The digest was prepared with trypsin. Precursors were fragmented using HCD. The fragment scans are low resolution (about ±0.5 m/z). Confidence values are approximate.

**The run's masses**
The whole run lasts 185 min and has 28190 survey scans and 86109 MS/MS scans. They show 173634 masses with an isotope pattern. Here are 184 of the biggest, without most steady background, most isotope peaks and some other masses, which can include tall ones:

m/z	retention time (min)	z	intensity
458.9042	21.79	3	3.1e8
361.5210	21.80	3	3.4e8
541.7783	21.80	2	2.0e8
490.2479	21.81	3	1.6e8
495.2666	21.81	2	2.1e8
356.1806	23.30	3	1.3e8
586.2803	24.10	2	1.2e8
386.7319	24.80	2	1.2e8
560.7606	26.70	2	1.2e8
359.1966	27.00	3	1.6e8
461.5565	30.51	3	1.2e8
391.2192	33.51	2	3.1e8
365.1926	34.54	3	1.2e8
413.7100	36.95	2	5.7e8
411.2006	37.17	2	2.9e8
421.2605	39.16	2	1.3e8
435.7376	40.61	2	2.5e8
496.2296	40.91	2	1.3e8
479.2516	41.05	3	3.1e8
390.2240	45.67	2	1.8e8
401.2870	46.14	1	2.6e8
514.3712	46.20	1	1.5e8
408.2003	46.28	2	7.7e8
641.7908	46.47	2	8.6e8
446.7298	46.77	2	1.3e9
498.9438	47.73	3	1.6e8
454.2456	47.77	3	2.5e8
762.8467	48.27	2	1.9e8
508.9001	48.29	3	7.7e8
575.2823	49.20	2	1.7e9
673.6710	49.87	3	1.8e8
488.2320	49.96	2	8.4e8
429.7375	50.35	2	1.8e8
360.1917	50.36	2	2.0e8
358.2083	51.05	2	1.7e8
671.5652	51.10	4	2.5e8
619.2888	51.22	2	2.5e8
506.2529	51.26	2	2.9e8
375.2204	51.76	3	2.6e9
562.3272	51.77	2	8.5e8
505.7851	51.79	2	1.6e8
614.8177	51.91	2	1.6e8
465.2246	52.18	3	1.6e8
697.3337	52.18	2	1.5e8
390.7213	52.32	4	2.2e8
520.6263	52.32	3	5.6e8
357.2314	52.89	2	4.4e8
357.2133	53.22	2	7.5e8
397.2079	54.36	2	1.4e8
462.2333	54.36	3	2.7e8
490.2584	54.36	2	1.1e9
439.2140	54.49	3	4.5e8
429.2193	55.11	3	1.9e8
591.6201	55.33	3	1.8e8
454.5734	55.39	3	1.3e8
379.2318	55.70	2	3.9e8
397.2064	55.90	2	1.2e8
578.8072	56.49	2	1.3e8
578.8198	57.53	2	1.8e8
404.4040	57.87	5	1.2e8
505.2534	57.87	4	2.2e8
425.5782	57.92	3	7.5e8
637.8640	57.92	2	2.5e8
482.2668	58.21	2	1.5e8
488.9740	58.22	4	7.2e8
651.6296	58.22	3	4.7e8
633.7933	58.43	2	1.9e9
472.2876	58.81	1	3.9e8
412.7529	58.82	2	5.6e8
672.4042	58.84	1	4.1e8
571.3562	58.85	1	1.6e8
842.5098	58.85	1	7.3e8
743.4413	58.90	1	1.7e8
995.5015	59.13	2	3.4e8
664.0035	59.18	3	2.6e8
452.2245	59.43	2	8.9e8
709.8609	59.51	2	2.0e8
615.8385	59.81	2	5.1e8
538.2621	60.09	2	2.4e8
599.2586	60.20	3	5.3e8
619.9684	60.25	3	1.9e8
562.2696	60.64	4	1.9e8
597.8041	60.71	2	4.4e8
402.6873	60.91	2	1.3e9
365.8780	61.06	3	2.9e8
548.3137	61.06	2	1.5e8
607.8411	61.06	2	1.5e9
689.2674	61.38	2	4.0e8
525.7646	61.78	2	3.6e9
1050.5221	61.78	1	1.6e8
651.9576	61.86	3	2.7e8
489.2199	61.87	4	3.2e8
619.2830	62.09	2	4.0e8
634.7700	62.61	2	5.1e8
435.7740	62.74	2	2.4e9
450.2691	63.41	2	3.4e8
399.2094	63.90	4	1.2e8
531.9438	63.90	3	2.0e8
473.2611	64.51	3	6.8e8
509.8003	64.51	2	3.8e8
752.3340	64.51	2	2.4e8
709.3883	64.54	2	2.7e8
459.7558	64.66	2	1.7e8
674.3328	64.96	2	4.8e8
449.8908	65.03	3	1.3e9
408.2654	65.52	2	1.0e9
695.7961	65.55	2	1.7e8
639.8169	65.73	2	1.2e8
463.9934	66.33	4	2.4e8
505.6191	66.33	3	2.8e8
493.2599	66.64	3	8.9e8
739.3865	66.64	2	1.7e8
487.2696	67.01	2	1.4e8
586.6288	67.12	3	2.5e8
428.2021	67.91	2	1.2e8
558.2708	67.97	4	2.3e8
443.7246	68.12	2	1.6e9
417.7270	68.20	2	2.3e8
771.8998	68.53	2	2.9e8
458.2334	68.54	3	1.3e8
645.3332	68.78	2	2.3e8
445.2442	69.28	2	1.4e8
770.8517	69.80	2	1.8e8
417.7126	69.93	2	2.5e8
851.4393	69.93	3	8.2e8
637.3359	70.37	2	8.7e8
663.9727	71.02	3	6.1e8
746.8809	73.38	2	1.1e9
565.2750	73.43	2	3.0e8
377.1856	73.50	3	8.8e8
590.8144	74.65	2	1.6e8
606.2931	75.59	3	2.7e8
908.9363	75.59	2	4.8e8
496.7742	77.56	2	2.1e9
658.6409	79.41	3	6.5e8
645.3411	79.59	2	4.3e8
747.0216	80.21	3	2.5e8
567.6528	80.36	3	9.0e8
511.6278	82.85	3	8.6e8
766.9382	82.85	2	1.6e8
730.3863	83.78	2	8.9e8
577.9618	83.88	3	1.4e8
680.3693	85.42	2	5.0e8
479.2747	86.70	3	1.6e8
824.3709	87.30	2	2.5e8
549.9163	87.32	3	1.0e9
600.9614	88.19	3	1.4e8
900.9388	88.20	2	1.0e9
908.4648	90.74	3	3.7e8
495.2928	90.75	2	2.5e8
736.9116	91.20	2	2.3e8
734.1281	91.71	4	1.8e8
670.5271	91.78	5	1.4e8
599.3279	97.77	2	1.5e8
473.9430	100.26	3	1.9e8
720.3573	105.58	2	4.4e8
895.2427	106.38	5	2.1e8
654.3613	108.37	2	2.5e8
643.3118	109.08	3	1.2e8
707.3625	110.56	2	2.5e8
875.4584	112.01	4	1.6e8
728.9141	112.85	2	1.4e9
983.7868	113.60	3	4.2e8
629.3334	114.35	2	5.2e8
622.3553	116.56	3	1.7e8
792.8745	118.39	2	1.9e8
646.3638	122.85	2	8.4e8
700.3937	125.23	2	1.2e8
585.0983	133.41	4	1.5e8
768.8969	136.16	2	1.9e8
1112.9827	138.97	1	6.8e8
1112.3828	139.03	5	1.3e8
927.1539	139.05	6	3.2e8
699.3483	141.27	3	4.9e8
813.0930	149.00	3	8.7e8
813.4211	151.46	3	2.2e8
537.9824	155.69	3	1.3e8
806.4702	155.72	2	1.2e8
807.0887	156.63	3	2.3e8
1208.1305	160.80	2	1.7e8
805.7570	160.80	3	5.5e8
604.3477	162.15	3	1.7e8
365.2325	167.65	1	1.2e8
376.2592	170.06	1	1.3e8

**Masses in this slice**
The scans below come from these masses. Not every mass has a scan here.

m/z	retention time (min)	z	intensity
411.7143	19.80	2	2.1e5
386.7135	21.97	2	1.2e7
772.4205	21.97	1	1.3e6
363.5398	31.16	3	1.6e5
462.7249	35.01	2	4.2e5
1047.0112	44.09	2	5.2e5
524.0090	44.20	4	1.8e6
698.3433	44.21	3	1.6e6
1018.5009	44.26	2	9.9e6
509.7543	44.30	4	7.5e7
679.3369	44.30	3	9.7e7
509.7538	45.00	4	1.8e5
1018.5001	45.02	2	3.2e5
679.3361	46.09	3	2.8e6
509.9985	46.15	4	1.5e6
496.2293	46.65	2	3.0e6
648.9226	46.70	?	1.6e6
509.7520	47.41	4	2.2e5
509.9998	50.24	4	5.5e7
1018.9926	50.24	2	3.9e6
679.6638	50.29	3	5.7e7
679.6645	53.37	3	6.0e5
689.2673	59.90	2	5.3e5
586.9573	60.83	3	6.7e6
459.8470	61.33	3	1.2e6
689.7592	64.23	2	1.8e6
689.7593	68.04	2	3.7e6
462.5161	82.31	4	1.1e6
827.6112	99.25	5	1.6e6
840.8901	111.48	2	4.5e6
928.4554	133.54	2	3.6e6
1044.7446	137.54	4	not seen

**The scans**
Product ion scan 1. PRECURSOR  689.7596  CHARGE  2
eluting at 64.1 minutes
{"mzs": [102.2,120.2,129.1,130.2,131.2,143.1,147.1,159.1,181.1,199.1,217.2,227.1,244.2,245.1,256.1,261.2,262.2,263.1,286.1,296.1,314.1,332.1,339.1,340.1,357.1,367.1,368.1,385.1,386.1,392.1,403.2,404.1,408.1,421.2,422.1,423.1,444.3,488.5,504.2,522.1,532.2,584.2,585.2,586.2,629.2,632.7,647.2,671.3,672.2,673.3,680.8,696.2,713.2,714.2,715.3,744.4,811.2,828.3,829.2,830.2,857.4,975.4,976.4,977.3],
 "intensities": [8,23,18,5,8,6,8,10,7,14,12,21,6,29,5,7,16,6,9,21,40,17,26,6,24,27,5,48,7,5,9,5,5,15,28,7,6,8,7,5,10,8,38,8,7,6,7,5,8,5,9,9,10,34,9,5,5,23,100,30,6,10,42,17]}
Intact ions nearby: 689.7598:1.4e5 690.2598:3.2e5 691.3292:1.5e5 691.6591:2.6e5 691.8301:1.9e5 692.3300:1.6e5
Leading candidate: EDSAFDEYC(cam)N(deam)K
Certainty: 0.95
Could also be: none
What each peak is:
- 102.2: a_1+
- 120.2: immonium F
- 129.1: y_1-H2O+
- 147.1: y_1+
- 217.2: a_2+
- 227.1: b_2-H2O+
- 245.1: b_2+ or y_2-NH3+
- 262.2: y_2+
- 314.1: b_3-H2O+
- 332.1: b_3+
- 385.1: b_4-H2O+
- 403.2: b_4+
- 422.1: y_3+
- 423.1: y_3+ isotope
- 532.2: b_5-H2O+
- 585.2: y_4+
- 586.2: y_4+ isotope
- 647.2: b_6-H2O+
- 680.8: parent-H2O++
- 696.2: y_5-H2O+
- 714.2: y_5+
- 715.3: y_5+ isotope
- 811.2: y_6-H2O+
- 829.2: y_6+
- 830.2: y_6+ isotope
- 976.4: y_7+
- 977.3: y_7+ isotope

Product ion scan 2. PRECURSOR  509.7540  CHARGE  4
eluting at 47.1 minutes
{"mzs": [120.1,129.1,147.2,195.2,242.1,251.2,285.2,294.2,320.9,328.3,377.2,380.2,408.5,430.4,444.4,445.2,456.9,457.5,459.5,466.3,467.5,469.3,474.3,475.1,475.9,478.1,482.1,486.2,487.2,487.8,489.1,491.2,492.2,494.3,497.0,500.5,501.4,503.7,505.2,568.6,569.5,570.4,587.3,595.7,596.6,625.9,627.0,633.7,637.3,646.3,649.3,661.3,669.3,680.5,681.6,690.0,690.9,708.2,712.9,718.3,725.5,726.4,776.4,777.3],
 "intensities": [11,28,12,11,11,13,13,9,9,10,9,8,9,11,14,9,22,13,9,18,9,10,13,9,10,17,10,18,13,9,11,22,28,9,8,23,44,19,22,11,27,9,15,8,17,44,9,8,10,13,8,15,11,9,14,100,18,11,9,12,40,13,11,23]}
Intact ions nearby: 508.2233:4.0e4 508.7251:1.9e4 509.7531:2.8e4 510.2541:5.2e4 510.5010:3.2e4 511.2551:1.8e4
Leading candidate: KLPFTAGANGEQKDSDTEK
Certainty: 0.99
Could also be: none
What each peak is:
- 120.1: immonium F
- 147.2: y_1+
- 242.1: b_2+
- 294.2: b_5++
- 377.2: y_3+
- 486.2: b_4+
- 492.2: y_4+
- 587.3: b_5+
- 625.9: y_11++
- 661.3: y_12++
- 690.0: y_13++
- 725.5: y_14++

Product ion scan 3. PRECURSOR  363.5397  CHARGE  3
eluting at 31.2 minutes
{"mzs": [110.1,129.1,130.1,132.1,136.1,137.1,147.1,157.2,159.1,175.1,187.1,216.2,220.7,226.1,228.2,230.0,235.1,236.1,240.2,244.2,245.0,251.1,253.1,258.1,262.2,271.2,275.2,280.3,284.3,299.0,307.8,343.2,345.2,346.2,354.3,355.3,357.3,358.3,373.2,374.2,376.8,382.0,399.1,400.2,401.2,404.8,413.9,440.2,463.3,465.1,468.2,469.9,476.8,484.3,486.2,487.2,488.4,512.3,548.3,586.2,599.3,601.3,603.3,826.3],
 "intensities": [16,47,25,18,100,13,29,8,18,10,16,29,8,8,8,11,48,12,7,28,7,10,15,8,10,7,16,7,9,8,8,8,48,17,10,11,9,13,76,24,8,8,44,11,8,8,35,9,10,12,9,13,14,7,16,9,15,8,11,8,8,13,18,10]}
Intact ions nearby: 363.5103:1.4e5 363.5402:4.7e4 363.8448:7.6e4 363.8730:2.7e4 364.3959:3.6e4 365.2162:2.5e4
Leading candidate: QTGGGTTLVVR
Certainty: 0.75
Could also be: GGDAGQKVTKK (0.10)
What each peak is, taking the likeliest candidate:
- 175.1: y_1+
- 230.0: b_2+
- 345.2: y_6++
- 373.2: y_3+
- 374.2: y_3+ isotope
- 399.1: b_9-H2O++
- 484.3: b_6-H2O+
- 486.2: y_4+
- 603.3: b_7+

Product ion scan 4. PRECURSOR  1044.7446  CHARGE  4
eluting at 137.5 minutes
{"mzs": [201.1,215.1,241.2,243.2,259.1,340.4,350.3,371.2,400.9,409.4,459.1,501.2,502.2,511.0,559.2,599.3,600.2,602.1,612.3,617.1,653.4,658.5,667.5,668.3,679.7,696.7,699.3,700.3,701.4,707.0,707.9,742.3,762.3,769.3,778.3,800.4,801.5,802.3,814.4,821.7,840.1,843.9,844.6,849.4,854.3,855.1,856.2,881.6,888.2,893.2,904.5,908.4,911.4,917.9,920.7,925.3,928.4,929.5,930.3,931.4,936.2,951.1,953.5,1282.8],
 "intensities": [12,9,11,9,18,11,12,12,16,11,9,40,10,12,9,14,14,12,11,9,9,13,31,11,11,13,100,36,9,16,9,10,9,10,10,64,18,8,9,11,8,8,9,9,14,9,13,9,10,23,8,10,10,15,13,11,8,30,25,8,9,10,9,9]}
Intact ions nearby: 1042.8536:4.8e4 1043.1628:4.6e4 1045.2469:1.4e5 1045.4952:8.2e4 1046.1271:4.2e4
Leading candidate: GLGC(cam)QTLGPHNPTPPPSLDM(ox)FAEELAEEELETPTPTQR
Certainty: 0.90
Could also be: none
What each peak is:
- 350.3: y_6++
- 400.9: y_7++
- 501.2: y_4+
- 502.2: y_4+ isotope
- 602.1: y_5+
- 617.1: b_6+
- 667.5: b_13++
- 699.3: y_6+
- 700.3: y_6+ isotope
- 769.3: b_8-H2O+
- 800.4: y_7+
- 801.5: y_7+ isotope
- 911.4: y_8-H2O+
- 929.5: y_8+

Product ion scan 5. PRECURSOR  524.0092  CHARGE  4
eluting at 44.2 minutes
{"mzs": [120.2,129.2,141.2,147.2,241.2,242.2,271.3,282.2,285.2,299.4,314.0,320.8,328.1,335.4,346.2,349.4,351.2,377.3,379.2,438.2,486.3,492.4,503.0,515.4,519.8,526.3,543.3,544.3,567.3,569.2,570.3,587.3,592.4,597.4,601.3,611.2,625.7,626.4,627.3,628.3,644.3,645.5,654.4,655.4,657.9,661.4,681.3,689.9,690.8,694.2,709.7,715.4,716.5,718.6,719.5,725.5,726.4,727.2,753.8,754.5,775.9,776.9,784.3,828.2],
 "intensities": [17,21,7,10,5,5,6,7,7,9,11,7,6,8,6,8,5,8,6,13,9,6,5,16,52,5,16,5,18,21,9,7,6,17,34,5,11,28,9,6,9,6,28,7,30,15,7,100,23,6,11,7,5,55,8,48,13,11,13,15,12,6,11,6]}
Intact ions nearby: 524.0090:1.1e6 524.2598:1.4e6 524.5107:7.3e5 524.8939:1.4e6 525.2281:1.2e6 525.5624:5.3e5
Leading candidate: (cam)-KLPFTAGANGEQKDSDTEK
Certainty: 0.45
Could also be: K(cam)LPFTAGANGEQKDSDTEK (0.30)
What each peak is, taking the likeliest candidate:
- 120.2: immonium F
- 129.2: y_1-H2O+
- 147.2: y_1+
- 271.3: a_2+
- 282.2: b_2-NH3+
- 377.3: y_3+
- 379.2: b_3-NH3+
- 492.4: y_4+
- 515.4: a_4+
- 519.8: parent-H2O++++
- 543.3: b_4+
- 544.3: b_4+ isotope
- 569.2: y_10++
- 625.7: y_11++
- 644.3: b_5+
- 661.4: y_12++
- 689.9: y_13++
- 694.2: y_6+
- 715.4: b_6+
- 725.5: y_14++
- 754.5: b_7-H2O+
- 775.9: y_15++

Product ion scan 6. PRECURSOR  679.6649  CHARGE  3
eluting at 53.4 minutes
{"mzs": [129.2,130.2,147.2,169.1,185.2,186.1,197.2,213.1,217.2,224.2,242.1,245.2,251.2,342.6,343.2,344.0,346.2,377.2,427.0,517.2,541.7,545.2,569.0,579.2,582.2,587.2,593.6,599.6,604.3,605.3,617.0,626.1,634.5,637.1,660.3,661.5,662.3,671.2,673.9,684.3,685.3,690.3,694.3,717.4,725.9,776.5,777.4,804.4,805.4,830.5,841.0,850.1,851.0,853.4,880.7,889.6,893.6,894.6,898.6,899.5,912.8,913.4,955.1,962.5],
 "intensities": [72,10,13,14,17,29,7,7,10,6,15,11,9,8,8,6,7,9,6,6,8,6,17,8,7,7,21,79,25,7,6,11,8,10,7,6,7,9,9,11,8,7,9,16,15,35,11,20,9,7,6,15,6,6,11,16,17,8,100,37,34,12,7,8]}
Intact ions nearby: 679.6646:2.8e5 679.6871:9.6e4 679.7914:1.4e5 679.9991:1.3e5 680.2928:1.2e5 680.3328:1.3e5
Relative to scan 2, this peptide measures about 0.99 Da heavier. Recurring here: scan 2's b_2+, b_5+, y_1+, y_3+, y_11++, y_13++ and y_14++.
Leading candidate: KLPFTAGAN(deam)GEQKDSDTEK
Certainty: 0.90
Could also be: KLPFTAGANGEQ(deam)KDSDTEK (0.10)
What each peak is, taking the likeliest candidate:
- 129.2: y_1-H2O+
- 147.2: y_1+
- 224.2: b_2-H2O+
- 242.1: b_2+
- 377.2: y_3+
- 569.0: y_10++
- 579.2: y_5+
- 587.2: b_5+
- 599.6: y_17+++ or b_12-H2O++
- 626.1: y_11++
- 637.1: y_18+++
- 673.9: parent-H2O+++
- 690.3: y_13++
- 694.3: y_6+
- 725.9: y_14++
- 776.5: y_15++
- 804.4: y_7-H2O+
- 805.4: y_7-H2O+ isotope
- 850.1: y_16++
- 889.6: y_17-H2O++
- 898.6: y_17++
- 955.1: y_18++

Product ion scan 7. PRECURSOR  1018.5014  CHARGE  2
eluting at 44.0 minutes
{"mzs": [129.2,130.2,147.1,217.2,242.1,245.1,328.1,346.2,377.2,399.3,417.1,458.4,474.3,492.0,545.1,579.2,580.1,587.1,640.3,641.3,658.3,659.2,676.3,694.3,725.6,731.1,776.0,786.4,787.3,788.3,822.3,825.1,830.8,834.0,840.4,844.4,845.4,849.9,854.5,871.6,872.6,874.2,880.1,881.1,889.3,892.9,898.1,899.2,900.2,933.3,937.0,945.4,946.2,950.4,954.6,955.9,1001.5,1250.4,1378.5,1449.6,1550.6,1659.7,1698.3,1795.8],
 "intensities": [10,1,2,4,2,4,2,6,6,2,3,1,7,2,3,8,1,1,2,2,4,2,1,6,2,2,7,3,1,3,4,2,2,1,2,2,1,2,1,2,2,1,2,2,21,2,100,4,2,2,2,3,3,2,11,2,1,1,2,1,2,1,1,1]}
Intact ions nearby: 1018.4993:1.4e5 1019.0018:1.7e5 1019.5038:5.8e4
Same neutral mass as scan 2, in a different charge state, but 3 min earlier. Shared peaks include scan 2's b_2+, y_1+ and y_3+.
Leading candidate: KLPFTAGANGEQKDSDTEK
Certainty: 0.99
Could also be: none
What each peak is:
- 129.2: y_1-H2O+
- 147.1: y_1+
- 242.1: b_2+
- 377.2: y_3+
- 474.3: y_4-H2O+
- 579.2: y_5+
- 580.1: y_5+ isotope
- 641.3: b_6-NH3+
- 658.3: b_6+
- 659.2: b_6+ isotope
- 694.3: y_6+
- 776.0: y_15++
- 786.4: b_8+
- 787.3: b_8+ isotope
- 822.3: y_7+
- 889.3: y_17-H2O++ or y_17-NH3++
- 898.1: y_17++
- 950.4: y_8+
- 954.6: y_18++
- 1659.7: b_16+

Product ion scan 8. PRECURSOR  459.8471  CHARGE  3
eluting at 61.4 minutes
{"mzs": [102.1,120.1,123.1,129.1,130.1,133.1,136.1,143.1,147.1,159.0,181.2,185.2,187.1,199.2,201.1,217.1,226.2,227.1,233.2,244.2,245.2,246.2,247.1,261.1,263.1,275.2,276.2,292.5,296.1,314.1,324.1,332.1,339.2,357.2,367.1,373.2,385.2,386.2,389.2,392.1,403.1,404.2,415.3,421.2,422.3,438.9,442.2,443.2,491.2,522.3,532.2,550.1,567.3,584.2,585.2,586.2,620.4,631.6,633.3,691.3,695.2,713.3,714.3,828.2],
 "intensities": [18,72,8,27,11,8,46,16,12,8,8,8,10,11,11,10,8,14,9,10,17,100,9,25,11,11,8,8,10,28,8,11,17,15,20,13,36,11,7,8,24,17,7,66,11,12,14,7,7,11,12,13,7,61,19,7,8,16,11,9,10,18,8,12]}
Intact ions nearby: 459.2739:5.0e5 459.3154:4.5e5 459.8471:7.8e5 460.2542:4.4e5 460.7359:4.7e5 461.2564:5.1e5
Against scan 1, the neutral mass is about 0.99 Da lighter. Shared peaks include that scan's b_3+, b_4+ and y_1+.
Leading candidate: EDSAFDEYC(cam)NK
Certainty: 0.99
Could also be: none
What each peak is:
- 102.1: a_1+
- 120.1: immonium F
- 123.1: b_2++
- 129.1: y_1-H2O+
- 136.1: immonium Y
- 147.1: y_1+
- 217.1: a_2+
- 261.1: y_2+
- 314.1: b_3-H2O+
- 324.1: b_6-H2O++
- 332.1: b_3+
- 357.2: y_5++
- 385.2: b_4-H2O+
- 386.2: b_4-H2O+ isotope
- 403.1: b_4+
- 421.2: y_3+
- 422.3: y_3+ isotope
- 532.2: b_5-H2O+
- 584.2: y_4+
- 585.2: y_4+ isotope
- 713.3: y_5+
- 714.3: y_5+ isotope
- 828.2: y_6+

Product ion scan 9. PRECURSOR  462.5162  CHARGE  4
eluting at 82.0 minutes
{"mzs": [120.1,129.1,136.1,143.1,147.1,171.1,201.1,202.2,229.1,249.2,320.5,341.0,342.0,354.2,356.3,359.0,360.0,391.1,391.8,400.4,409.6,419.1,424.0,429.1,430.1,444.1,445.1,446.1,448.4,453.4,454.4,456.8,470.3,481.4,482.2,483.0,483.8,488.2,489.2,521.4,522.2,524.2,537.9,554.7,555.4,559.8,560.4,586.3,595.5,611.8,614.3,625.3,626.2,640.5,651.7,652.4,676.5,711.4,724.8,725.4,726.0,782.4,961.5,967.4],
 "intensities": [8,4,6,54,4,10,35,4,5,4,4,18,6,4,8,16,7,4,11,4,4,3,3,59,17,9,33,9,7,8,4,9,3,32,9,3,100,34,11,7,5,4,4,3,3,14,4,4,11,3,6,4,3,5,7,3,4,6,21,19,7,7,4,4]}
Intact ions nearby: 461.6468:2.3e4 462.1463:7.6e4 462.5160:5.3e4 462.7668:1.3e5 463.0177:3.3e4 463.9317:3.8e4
Leading candidate: GLDIPAKK(cam)PPGLDPPFK
Certainty: 0.35
Could also be: GLDIPAK(cam)KPPGLDPPFK (0.35)
What each peak is, taking the likeliest candidate:
- 120.1: immonium F
- 129.1: y_1-H2O+
- 143.1: a_2+
- 147.1: y_1+
- 171.1: b_2+
- 359.0: y_6++ or b_10+++
- 470.3: y_4-H2O+
- 483.8: y_13+++
- 488.2: y_4+
- 537.9: b_10++
- 559.8: y_15+++
- 586.3: y_5-NH3+
- 676.5: y_12++
- 724.8: y_13++
- 967.4: y_9+

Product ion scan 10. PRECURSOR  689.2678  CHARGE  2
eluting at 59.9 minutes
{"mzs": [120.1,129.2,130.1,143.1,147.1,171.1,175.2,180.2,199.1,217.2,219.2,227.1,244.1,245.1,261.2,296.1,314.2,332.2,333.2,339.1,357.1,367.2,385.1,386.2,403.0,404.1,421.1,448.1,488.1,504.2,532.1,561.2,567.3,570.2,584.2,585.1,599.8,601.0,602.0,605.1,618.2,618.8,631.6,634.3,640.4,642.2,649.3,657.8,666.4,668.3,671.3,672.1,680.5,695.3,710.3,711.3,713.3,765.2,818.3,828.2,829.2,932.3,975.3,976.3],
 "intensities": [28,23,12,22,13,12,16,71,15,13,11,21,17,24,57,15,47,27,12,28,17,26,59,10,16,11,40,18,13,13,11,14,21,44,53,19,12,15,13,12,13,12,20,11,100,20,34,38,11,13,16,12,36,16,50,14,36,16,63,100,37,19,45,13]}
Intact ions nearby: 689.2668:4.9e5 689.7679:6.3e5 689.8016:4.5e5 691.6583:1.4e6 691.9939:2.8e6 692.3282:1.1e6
The same neutral mass as scan 8, at another charge. Recurring here: that scan's b_4+, y_1+, y_2+, y_3+, y_4+, y_5+, y_5++ and y_6+.
Leading candidate: EDSAFDEYC(cam)NK
Certainty: 0.99
Could also be: none
What each peak is:
- 120.1: immonium F
- 147.1: y_1+
- 227.1: b_2-H2O+
- 244.1: y_2-NH3+
- 245.1: b_2+
- 261.2: y_2+
- 332.2: b_3+
- 357.1: y_5++
- 385.1: b_4-H2O+
- 386.2: b_4-H2O+ isotope
- 403.0: b_4+
- 421.1: y_3+
- 488.1: y_7++
- 532.1: b_5-H2O+
- 584.2: y_4+
- 585.1: y_4+ isotope
- 680.5: parent-H2O++
- 695.3: y_5-H2O+
- 713.3: y_5+
- 828.2: y_6+
- 829.2: y_6+ isotope
- 975.3: y_7+
- 976.3: y_7+ isotope

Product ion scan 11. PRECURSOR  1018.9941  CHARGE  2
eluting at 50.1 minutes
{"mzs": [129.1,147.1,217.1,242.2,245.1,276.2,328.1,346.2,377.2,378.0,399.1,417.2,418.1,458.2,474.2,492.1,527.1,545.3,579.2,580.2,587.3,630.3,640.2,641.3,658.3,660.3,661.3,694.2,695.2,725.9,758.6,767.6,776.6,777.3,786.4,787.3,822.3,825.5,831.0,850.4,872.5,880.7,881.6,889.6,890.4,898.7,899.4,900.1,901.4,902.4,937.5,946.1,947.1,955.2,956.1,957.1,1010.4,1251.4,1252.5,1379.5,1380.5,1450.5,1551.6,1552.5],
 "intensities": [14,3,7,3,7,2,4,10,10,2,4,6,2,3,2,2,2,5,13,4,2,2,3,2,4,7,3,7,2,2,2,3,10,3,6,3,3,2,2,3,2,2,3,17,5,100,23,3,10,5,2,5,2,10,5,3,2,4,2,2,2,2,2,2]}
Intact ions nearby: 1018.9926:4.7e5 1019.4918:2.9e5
Same neutral mass as scan 6, at another charge, but 3 min earlier. Recurring here: that scan's y_1+, y_3+, y_5+, y_6+, y_14++, y_15++, y_17++ and y_18++.
Leading candidate: KLPFTAGAN(deam)GEQKDSDTEK
Certainty: 0.90
Could also be: KLPFTAGANGEQ(deam)KDSDTEK (0.10)
What each peak is, taking the likeliest candidate:
- 129.1: y_1-H2O+
- 147.1: y_1+
- 242.2: b_2+
- 276.2: y_2+
- 377.2: y_3+
- 378.0: y_3+ isotope
- 458.2: a_4+
- 474.2: y_4-H2O+
- 492.1: y_4+
- 579.2: y_5+
- 580.2: y_5+ isotope
- 587.3: b_5+
- 630.3: a_6+
- 658.3: b_6+
- 694.2: y_6+
- 695.2: y_6+ isotope
- 725.9: y_14++
- 776.6: y_15++
- 786.4: b_8+
- 787.3: b_8+ isotope
- 822.3: y_7+
- 889.6: y_17-H2O++
- 898.7: y_17++
- 901.4: b_9+
- 902.4: b_9+ isotope
- 955.2: y_18++
- 1251.4: y_11+
- 1252.5: y_11+ isotope
- 1379.5: y_13+
- 1380.5: y_13+ isotope
- 1450.5: y_14+
- 1551.6: y_15+
- 1552.5: y_15+ isotope

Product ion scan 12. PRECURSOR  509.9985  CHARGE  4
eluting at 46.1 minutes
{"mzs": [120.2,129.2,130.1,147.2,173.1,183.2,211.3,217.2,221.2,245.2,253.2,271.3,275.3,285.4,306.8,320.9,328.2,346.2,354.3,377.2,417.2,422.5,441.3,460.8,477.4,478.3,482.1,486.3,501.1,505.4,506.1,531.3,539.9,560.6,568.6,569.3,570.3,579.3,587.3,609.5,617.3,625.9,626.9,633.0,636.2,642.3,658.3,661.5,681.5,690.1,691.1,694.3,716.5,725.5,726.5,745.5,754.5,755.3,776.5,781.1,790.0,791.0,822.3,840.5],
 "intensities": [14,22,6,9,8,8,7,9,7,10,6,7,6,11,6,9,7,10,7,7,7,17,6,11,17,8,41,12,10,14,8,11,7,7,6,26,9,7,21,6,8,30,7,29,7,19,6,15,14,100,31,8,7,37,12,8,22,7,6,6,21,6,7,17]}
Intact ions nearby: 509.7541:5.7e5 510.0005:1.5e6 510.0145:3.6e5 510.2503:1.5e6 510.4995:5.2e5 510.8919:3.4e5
The same neutral mass as scan 6, in a different charge state, but 7 min earlier. The peaks in common include that scan's b_5+, y_1+, y_3+, y_5+, y_6+, y_13++, y_14++ and y_15++.
Leading candidate: KLPFTAGAN(deam)GEQKDSDTEK
Certainty: 0.95
Could also be: none
What each peak is:
- 120.2: immonium F
- 147.2: y_1+
- 377.2: y_3+
- 460.8: y_13+++
- 486.3: b_4+
- 579.3: y_5+
- 587.3: b_5+
- 658.3: b_6+
- 690.1: y_13++
- 694.3: y_6+
- 725.5: y_14++
- 776.5: y_15++
- 822.3: y_7+

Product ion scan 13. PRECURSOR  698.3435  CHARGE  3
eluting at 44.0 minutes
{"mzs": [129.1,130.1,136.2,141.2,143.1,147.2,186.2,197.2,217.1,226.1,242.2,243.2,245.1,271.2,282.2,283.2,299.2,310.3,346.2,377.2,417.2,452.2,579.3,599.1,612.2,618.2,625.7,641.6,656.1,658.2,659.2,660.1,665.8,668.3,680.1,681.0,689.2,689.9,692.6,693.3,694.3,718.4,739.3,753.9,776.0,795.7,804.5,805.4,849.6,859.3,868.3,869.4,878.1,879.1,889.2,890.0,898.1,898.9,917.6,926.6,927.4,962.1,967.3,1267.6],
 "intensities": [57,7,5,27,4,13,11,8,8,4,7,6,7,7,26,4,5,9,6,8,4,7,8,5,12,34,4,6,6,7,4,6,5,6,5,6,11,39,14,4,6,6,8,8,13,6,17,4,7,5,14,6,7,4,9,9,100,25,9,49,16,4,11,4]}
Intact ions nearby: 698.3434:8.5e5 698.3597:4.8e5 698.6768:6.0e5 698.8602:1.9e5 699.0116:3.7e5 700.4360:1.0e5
Leading candidate: K(cam)LPFTAGANGEQKDSDTEK
Certainty: 0.35
Could also be: KLPFTAGANGEQK(cam)DSDTEK (0.30); (cam)-KLPFTAGANGEQKDSDTEK (0.05)
What each peak is, taking the likeliest candidate:
- 129.1: y_1-H2O+
- 147.2: y_1+
- 271.2: a_2+
- 282.2: b_2-NH3+
- 299.2: b_2+
- 377.2: y_3+
- 579.3: y_5+
- 689.9: y_13++
- 692.6: parent-H2O+++
- 694.3: y_6+
- 776.0: y_15++
- 804.5: y_7-H2O+
- 849.6: y_16++
- 889.2: y_17-H2O++
- 898.1: y_17++

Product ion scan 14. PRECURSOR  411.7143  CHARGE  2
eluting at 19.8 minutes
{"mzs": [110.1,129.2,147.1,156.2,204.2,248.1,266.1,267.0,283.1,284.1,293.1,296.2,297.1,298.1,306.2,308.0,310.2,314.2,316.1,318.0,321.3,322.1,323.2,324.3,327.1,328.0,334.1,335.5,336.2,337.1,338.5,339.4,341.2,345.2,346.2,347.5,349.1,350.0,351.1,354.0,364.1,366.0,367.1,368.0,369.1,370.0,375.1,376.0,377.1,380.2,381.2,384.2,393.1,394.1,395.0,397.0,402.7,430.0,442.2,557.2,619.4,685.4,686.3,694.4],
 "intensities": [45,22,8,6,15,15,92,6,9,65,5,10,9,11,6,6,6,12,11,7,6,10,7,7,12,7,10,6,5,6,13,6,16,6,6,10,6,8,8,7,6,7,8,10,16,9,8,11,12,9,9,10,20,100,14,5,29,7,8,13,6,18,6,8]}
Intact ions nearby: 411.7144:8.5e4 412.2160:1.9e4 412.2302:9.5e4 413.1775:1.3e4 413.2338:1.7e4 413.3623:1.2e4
Leading candidate: HKDTHGK
Certainty: 0.99
Could also be: none
What each peak is:
- 129.2: y_1-H2O+
- 147.1: y_1+
- 204.2: y_2+
- 248.1: b_2-H2O+
- 266.1: b_2+
- 341.2: y_3+
- 381.2: b_3+
- 402.7: parent-H2O++
- 442.2: y_4+
- 557.2: y_5+
- 619.4: b_5+
- 685.4: y_6+
- 686.3: y_6+ isotope

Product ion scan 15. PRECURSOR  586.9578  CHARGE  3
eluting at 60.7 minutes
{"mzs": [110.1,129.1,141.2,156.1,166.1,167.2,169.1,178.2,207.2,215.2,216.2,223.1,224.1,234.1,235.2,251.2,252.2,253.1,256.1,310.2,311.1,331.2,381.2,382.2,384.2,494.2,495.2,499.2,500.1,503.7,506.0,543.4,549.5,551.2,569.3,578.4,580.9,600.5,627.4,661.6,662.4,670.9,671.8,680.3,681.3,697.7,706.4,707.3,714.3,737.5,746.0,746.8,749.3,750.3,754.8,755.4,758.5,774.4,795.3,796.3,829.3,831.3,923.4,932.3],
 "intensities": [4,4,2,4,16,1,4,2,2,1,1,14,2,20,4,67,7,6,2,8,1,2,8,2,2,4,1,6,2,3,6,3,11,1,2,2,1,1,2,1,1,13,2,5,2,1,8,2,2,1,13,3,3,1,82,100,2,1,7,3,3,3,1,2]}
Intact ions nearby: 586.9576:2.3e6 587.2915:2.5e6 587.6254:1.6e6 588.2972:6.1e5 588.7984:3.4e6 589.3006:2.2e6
Leading candidate: LHPASGADSKDWLAGPH
Certainty: 0.99
Could also be: none
What each peak is:
- 110.1: immonium H
- 156.1: y_1+
- 223.1: a_2+
- 251.2: b_2+
- 310.2: y_3+
- 381.2: y_4+
- 382.2: y_4+ isotope
- 494.2: y_5+
- 495.2: y_5+ isotope
- 506.0: y_9++
- 549.5: y_16+++
- 627.4: y_12++
- 670.9: y_13++
- 680.3: y_6+
- 681.3: y_6+ isotope
- 706.4: y_14++
- 746.0: y_15-H2O++
- 749.3: b_8+
- 750.3: b_8+ isotope
- 754.8: y_15++
- 795.3: y_7+
- 796.3: y_7+ isotope
- 923.4: y_8+

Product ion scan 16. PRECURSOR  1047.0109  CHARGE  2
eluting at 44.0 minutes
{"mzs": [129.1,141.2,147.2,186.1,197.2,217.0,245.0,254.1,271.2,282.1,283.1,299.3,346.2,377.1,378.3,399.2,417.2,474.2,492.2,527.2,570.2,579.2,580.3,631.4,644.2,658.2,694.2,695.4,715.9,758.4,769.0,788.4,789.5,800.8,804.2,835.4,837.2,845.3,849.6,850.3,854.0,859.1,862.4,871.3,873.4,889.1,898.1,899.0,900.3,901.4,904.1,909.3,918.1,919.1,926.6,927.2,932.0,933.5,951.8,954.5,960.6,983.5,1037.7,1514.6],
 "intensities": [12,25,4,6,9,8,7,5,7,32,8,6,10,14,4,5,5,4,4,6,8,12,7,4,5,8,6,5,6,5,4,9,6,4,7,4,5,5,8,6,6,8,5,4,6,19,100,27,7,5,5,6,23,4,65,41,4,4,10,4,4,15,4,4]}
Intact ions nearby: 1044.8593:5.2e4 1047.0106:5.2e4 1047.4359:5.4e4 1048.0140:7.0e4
Leading candidate: not identified

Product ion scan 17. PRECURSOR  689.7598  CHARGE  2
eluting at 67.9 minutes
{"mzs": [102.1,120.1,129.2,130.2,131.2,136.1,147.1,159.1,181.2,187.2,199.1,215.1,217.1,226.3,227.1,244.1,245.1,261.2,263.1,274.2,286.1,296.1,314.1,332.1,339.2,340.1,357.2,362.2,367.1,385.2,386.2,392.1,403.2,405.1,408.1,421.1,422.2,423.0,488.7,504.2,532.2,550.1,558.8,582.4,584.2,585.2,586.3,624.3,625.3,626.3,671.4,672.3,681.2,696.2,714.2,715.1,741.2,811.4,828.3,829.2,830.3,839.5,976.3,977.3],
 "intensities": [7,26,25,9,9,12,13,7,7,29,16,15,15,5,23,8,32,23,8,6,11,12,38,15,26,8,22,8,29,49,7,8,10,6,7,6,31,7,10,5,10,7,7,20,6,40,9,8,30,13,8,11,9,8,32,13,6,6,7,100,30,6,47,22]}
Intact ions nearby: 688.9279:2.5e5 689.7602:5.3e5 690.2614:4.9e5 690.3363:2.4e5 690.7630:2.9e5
Same precursor as scan 1, but 4 min later. The peaks in common include that scan's b_3+, b_4+, y_1+, y_3+, y_4+, y_5+, y_6+ and y_7+.
Leading candidate: EDSAFDEYC(cam)N(deam)K
Certainty: 0.95
Could also be: none
What each peak is:
- 102.1: a_1+
- 120.1: immonium F
- 129.2: y_1-H2O+
- 136.1: immonium Y
- 147.1: y_1+
- 217.1: a_2+
- 227.1: b_2-H2O+
- 244.1: y_2-H2O+
- 245.1: b_2+
- 314.1: b_3-H2O+
- 332.1: b_3+
- 385.2: b_4-H2O+
- 386.2: b_4-H2O+ isotope
- 403.2: b_4+
- 405.1: y_3-NH3+
- 422.2: y_3+
- 423.0: y_3+ isotope
- 488.7: y_7++
- 532.2: b_5-H2O+
- 550.1: b_5+
- 558.8: y_9-H2O++
- 585.2: y_4+
- 586.3: y_4+ isotope
- 625.3: y_10++
- 696.2: y_5-H2O+
- 714.2: y_5+
- 715.1: y_5+ isotope
- 811.4: y_6-H2O+
- 829.2: y_6+
- 830.3: y_6+ isotope
- 976.3: y_7+
- 977.3: y_7+ isotope

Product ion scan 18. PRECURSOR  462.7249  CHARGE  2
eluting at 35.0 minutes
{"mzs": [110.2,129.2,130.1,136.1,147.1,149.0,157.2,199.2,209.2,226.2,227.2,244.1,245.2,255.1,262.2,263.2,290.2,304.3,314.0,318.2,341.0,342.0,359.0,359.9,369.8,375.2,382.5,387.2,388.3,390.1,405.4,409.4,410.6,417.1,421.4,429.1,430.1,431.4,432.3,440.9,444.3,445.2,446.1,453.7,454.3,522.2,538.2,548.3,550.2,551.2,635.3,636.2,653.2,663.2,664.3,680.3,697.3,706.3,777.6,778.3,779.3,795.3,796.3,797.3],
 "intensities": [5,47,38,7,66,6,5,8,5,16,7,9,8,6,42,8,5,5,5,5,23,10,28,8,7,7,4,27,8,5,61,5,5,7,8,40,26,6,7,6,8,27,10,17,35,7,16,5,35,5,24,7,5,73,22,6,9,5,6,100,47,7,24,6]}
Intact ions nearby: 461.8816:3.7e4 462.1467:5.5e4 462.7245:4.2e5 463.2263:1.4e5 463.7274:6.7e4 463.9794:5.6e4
Leading candidate: DRDYLDK
Certainty: 0.99
Could also be: none
What each peak is:
- 129.2: y_1-H2O+
- 136.1: immonium Y
- 147.1: y_1+
- 244.1: a_2+ or y_2-H2O+
- 255.1: b_2-NH3+
- 262.2: y_2+
- 359.0: a_3+
- 375.2: y_3+
- 387.2: b_3+
- 388.3: b_3+ isotope
- 405.4: y_6++
- 453.7: parent-H2O++
- 522.2: a_4+
- 538.2: y_4+
- 550.2: b_4+
- 551.2: b_4+ isotope
- 635.3: y_5-H2O+ or a_5+
- 653.2: y_5+
- 663.2: b_5+
- 664.3: b_5+ isotope
- 778.3: b_6+
- 779.3: b_6+ isotope

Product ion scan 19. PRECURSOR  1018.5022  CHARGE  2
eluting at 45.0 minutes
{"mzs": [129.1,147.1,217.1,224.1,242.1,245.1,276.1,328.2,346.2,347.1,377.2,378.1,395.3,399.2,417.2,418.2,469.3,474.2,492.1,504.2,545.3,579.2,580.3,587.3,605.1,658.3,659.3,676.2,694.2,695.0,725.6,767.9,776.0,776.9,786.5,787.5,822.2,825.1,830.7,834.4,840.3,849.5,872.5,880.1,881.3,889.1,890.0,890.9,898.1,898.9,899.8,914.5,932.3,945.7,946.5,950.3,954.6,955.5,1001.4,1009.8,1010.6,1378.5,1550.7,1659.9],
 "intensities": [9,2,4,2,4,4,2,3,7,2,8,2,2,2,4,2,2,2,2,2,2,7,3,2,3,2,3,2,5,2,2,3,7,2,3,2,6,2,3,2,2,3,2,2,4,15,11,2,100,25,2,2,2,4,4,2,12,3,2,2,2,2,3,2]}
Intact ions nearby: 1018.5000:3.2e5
Same precursor as scan 7. Shared peaks include scan 7's y_3+, y_5+, y_6+, y_7+, y_8+, y_15++, y_17++ and y_18++.
Leading candidate: KLPFTAGANGEQKDSDTEK
Certainty: 0.99
Could also be: none
What each peak is:
- 129.1: y_1-H2O+
- 147.1: y_1+
- 224.1: b_2-H2O+
- 242.1: b_2+
- 276.1: y_2+
- 377.2: y_3+
- 378.1: y_3+ isotope
- 469.3: b_4-NH3+
- 492.1: y_4+
- 579.2: y_5+
- 580.3: y_5+ isotope
- 587.3: b_5+
- 658.3: b_6+
- 694.2: y_6+
- 695.0: y_6+ isotope
- 776.0: y_15++
- 786.5: b_8+
- 822.2: y_7+
- 840.3: y_16-H2O++
- 849.5: y_16++
- 889.1: y_17-H2O++
- 898.1: y_17++
- 932.3: y_8-H2O+
- 950.3: y_8+
- 954.6: y_18++
- 1378.5: y_13+
- 1550.7: y_15+

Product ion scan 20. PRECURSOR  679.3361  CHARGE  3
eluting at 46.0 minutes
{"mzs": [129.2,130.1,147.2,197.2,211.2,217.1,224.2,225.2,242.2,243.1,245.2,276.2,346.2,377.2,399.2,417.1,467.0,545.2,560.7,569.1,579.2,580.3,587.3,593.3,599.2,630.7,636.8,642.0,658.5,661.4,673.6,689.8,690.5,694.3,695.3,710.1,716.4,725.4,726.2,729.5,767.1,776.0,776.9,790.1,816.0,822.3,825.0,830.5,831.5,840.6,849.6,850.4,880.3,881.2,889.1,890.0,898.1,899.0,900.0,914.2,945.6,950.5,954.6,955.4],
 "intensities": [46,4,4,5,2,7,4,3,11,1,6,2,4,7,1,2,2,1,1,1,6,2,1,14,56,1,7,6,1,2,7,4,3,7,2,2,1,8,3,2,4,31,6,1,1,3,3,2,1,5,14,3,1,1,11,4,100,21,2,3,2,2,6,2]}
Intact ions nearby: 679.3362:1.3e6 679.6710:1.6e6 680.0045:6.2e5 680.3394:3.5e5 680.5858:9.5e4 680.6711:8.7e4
Same neutral mass as scan 2, at another charge. Shared peaks include that scan's b_2+, y_1+, y_3+, y_12++, y_13++ and y_14++.
Leading candidate: KLPFTAGANGEQKDSDTEK
Certainty: 0.99
Could also be: none
What each peak is:
- 129.2: y_1-H2O+
- 147.2: y_1+
- 224.2: b_2-H2O+
- 242.2: b_2+
- 377.2: y_3+
- 579.2: y_5+
- 580.3: y_5+ isotope
- 593.3: y_17-H2O+++ or y_17-NH3+++
- 599.2: y_17+++
- 661.4: y_12++
- 689.8: y_13++
- 694.3: y_6+
- 695.3: y_6+ isotope
- 725.4: y_14++
- 776.0: y_15++
- 822.3: y_7+
- 830.5: b_16++
- 849.6: y_16++
- 889.1: y_17-H2O++
- 898.1: y_17++
- 954.6: y_18++

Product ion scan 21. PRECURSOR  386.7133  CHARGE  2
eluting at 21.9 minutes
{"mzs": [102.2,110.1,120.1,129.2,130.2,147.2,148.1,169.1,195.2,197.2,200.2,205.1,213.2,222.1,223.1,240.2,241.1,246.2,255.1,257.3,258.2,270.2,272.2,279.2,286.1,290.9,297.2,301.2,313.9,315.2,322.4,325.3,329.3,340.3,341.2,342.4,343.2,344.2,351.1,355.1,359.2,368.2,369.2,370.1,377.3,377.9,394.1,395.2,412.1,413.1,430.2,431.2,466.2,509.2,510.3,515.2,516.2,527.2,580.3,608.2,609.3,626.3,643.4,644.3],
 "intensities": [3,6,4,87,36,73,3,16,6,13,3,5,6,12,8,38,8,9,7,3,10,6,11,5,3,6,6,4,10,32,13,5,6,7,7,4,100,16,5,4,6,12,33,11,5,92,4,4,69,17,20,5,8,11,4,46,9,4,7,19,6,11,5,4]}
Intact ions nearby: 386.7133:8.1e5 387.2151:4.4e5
Leading candidate: EKGDPVK
Certainty: 0.99
Could also be: none
What each peak is:
- 129.2: y_1-H2O+
- 147.2: y_1+
- 240.2: b_2-H2O+
- 246.2: y_2+
- 258.2: b_2+ or y_5++
- 297.2: b_3-H2O+
- 315.2: b_3+
- 322.4: y_6++
- 325.3: y_3-H2O+
- 343.2: y_3+
- 377.9: parent-H2O++
- 412.1: b_4-H2O+
- 430.2: b_4+
- 431.2: b_4+ isotope
- 509.2: b_5-H2O+
- 515.2: y_5+
- 516.2: y_5+ isotope
- 527.2: b_5+
- 608.2: b_6-H2O+
- 626.3: b_6+
- 643.4: y_6+

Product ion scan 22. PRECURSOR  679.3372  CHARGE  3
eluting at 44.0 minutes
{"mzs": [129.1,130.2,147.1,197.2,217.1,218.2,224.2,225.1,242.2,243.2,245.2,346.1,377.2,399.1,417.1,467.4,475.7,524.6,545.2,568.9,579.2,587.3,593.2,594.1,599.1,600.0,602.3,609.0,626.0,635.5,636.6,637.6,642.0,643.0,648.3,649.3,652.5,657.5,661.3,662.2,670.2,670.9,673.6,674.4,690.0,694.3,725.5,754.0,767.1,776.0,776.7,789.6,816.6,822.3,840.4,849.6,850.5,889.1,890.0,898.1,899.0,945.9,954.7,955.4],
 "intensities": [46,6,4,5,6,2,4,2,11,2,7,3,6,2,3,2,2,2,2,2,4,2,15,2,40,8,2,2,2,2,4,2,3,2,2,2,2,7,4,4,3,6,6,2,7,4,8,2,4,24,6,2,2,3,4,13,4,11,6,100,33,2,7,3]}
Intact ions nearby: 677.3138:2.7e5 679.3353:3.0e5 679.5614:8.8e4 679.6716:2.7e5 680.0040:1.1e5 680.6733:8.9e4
Same neutral mass as scan 19, at another charge. The peaks in common include scan 19's y_3+, y_5+, y_6+, y_7+, y_15++, y_16++, y_17++ and y_18++.
Leading candidate: KLPFTAGANGEQKDSDTEK
Certainty: 0.99
Could also be: none
What each peak is:
- 129.1: y_1-H2O+
- 147.1: y_1+
- 224.2: b_2-H2O+
- 242.2: b_2+
- 377.2: y_3+
- 579.2: y_5+
- 593.2: y_17-H2O+++
- 599.1: y_17+++ or b_12-H2O++
- 661.3: y_12++
- 690.0: y_13++
- 694.3: y_6+
- 725.5: y_14++
- 776.0: y_15++
- 822.3: y_7+
- 849.6: y_16++
- 889.1: y_17-H2O++
- 898.1: y_17++
- 954.7: y_18++

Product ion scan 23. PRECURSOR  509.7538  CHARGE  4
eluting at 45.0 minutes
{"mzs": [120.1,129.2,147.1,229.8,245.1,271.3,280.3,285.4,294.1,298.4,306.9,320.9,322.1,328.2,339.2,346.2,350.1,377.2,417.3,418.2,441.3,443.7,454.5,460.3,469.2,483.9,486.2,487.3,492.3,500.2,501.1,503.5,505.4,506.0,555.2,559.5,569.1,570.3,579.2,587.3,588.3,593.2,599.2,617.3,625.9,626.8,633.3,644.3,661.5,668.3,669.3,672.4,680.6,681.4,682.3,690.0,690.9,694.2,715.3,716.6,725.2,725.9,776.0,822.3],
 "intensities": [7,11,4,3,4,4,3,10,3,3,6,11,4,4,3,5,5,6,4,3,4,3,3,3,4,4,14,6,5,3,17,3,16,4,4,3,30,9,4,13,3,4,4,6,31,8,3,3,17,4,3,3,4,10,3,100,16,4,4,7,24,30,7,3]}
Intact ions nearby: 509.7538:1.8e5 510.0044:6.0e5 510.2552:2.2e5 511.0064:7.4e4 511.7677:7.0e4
Same neutral mass as scan 20, at another charge. The peaks in common include that scan's y_3+, y_5+, y_6+, y_7+, y_12++, y_13++, y_14++ and y_15++.
Leading candidate: KLPFTAGANGEQKDSDTEK
Certainty: 0.99
Could also be: none
What each peak is:
- 120.1: immonium F
- 129.2: y_1-H2O+
- 147.1: y_1+
- 285.4: b_5-H2O++
- 339.2: b_3+
- 377.2: y_3+
- 486.2: b_4+
- 492.3: y_4+
- 505.4: parent-H2O++++
- 569.1: y_10++
- 579.2: y_5+
- 587.3: b_5+
- 588.3: b_5+ isotope
- 625.9: y_11++
- 661.5: y_12++
- 690.0: y_13++
- 694.2: y_6+
- 715.3: b_7+
- 725.2: y_14++
- 776.0: y_15++
- 822.3: y_7+

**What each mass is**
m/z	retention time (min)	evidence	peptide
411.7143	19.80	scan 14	HKDTHGK
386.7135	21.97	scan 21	EKGDPVK
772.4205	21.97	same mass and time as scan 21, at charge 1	EKGDPVK
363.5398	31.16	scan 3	QTGGGTTLVVR (uncertain)
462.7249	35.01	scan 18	DRDYLDK
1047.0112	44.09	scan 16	no label
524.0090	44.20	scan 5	(cam)-KLPFTAGANGEQKDSDTEK (only a guess)
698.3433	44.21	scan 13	K(cam)LPFTAGANGEQKDSDTEK (only a guess)
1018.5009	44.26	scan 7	KLPFTAGANGEQKDSDTEK
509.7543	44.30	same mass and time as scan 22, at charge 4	KLPFTAGANGEQKDSDTEK
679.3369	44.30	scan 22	KLPFTAGANGEQKDSDTEK
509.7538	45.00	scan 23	KLPFTAGANGEQKDSDTEK
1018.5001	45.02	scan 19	KLPFTAGANGEQKDSDTEK
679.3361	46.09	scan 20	KLPFTAGANGEQKDSDTEK
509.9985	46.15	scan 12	KLPFTAGAN(deam)GEQKDSDTEK
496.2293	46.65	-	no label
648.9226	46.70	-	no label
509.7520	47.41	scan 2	KLPFTAGANGEQKDSDTEK
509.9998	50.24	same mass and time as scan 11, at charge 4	KLPFTAGAN(deam)GEQKDSDTEK (site uncertain)
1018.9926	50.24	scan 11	KLPFTAGAN(deam)GEQKDSDTEK (site uncertain)
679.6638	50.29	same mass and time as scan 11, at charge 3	KLPFTAGAN(deam)GEQKDSDTEK (site uncertain)
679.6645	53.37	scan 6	KLPFTAGAN(deam)GEQKDSDTEK (site uncertain)
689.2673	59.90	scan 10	EDSAFDEYC(cam)NK
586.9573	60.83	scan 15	LHPASGADSKDWLAGPH
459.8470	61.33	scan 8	EDSAFDEYC(cam)NK
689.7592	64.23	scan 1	EDSAFDEYC(cam)N(deam)K
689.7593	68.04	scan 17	EDSAFDEYC(cam)N(deam)K
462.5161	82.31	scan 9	GLDIPAKK(cam)PPGLDPPFK (only a guess)
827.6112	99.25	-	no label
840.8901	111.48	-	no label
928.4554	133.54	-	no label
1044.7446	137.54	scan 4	GLGC(cam)QTLGPHNPTPPPSLDM(ox)FAEELAEEELETPTPTQR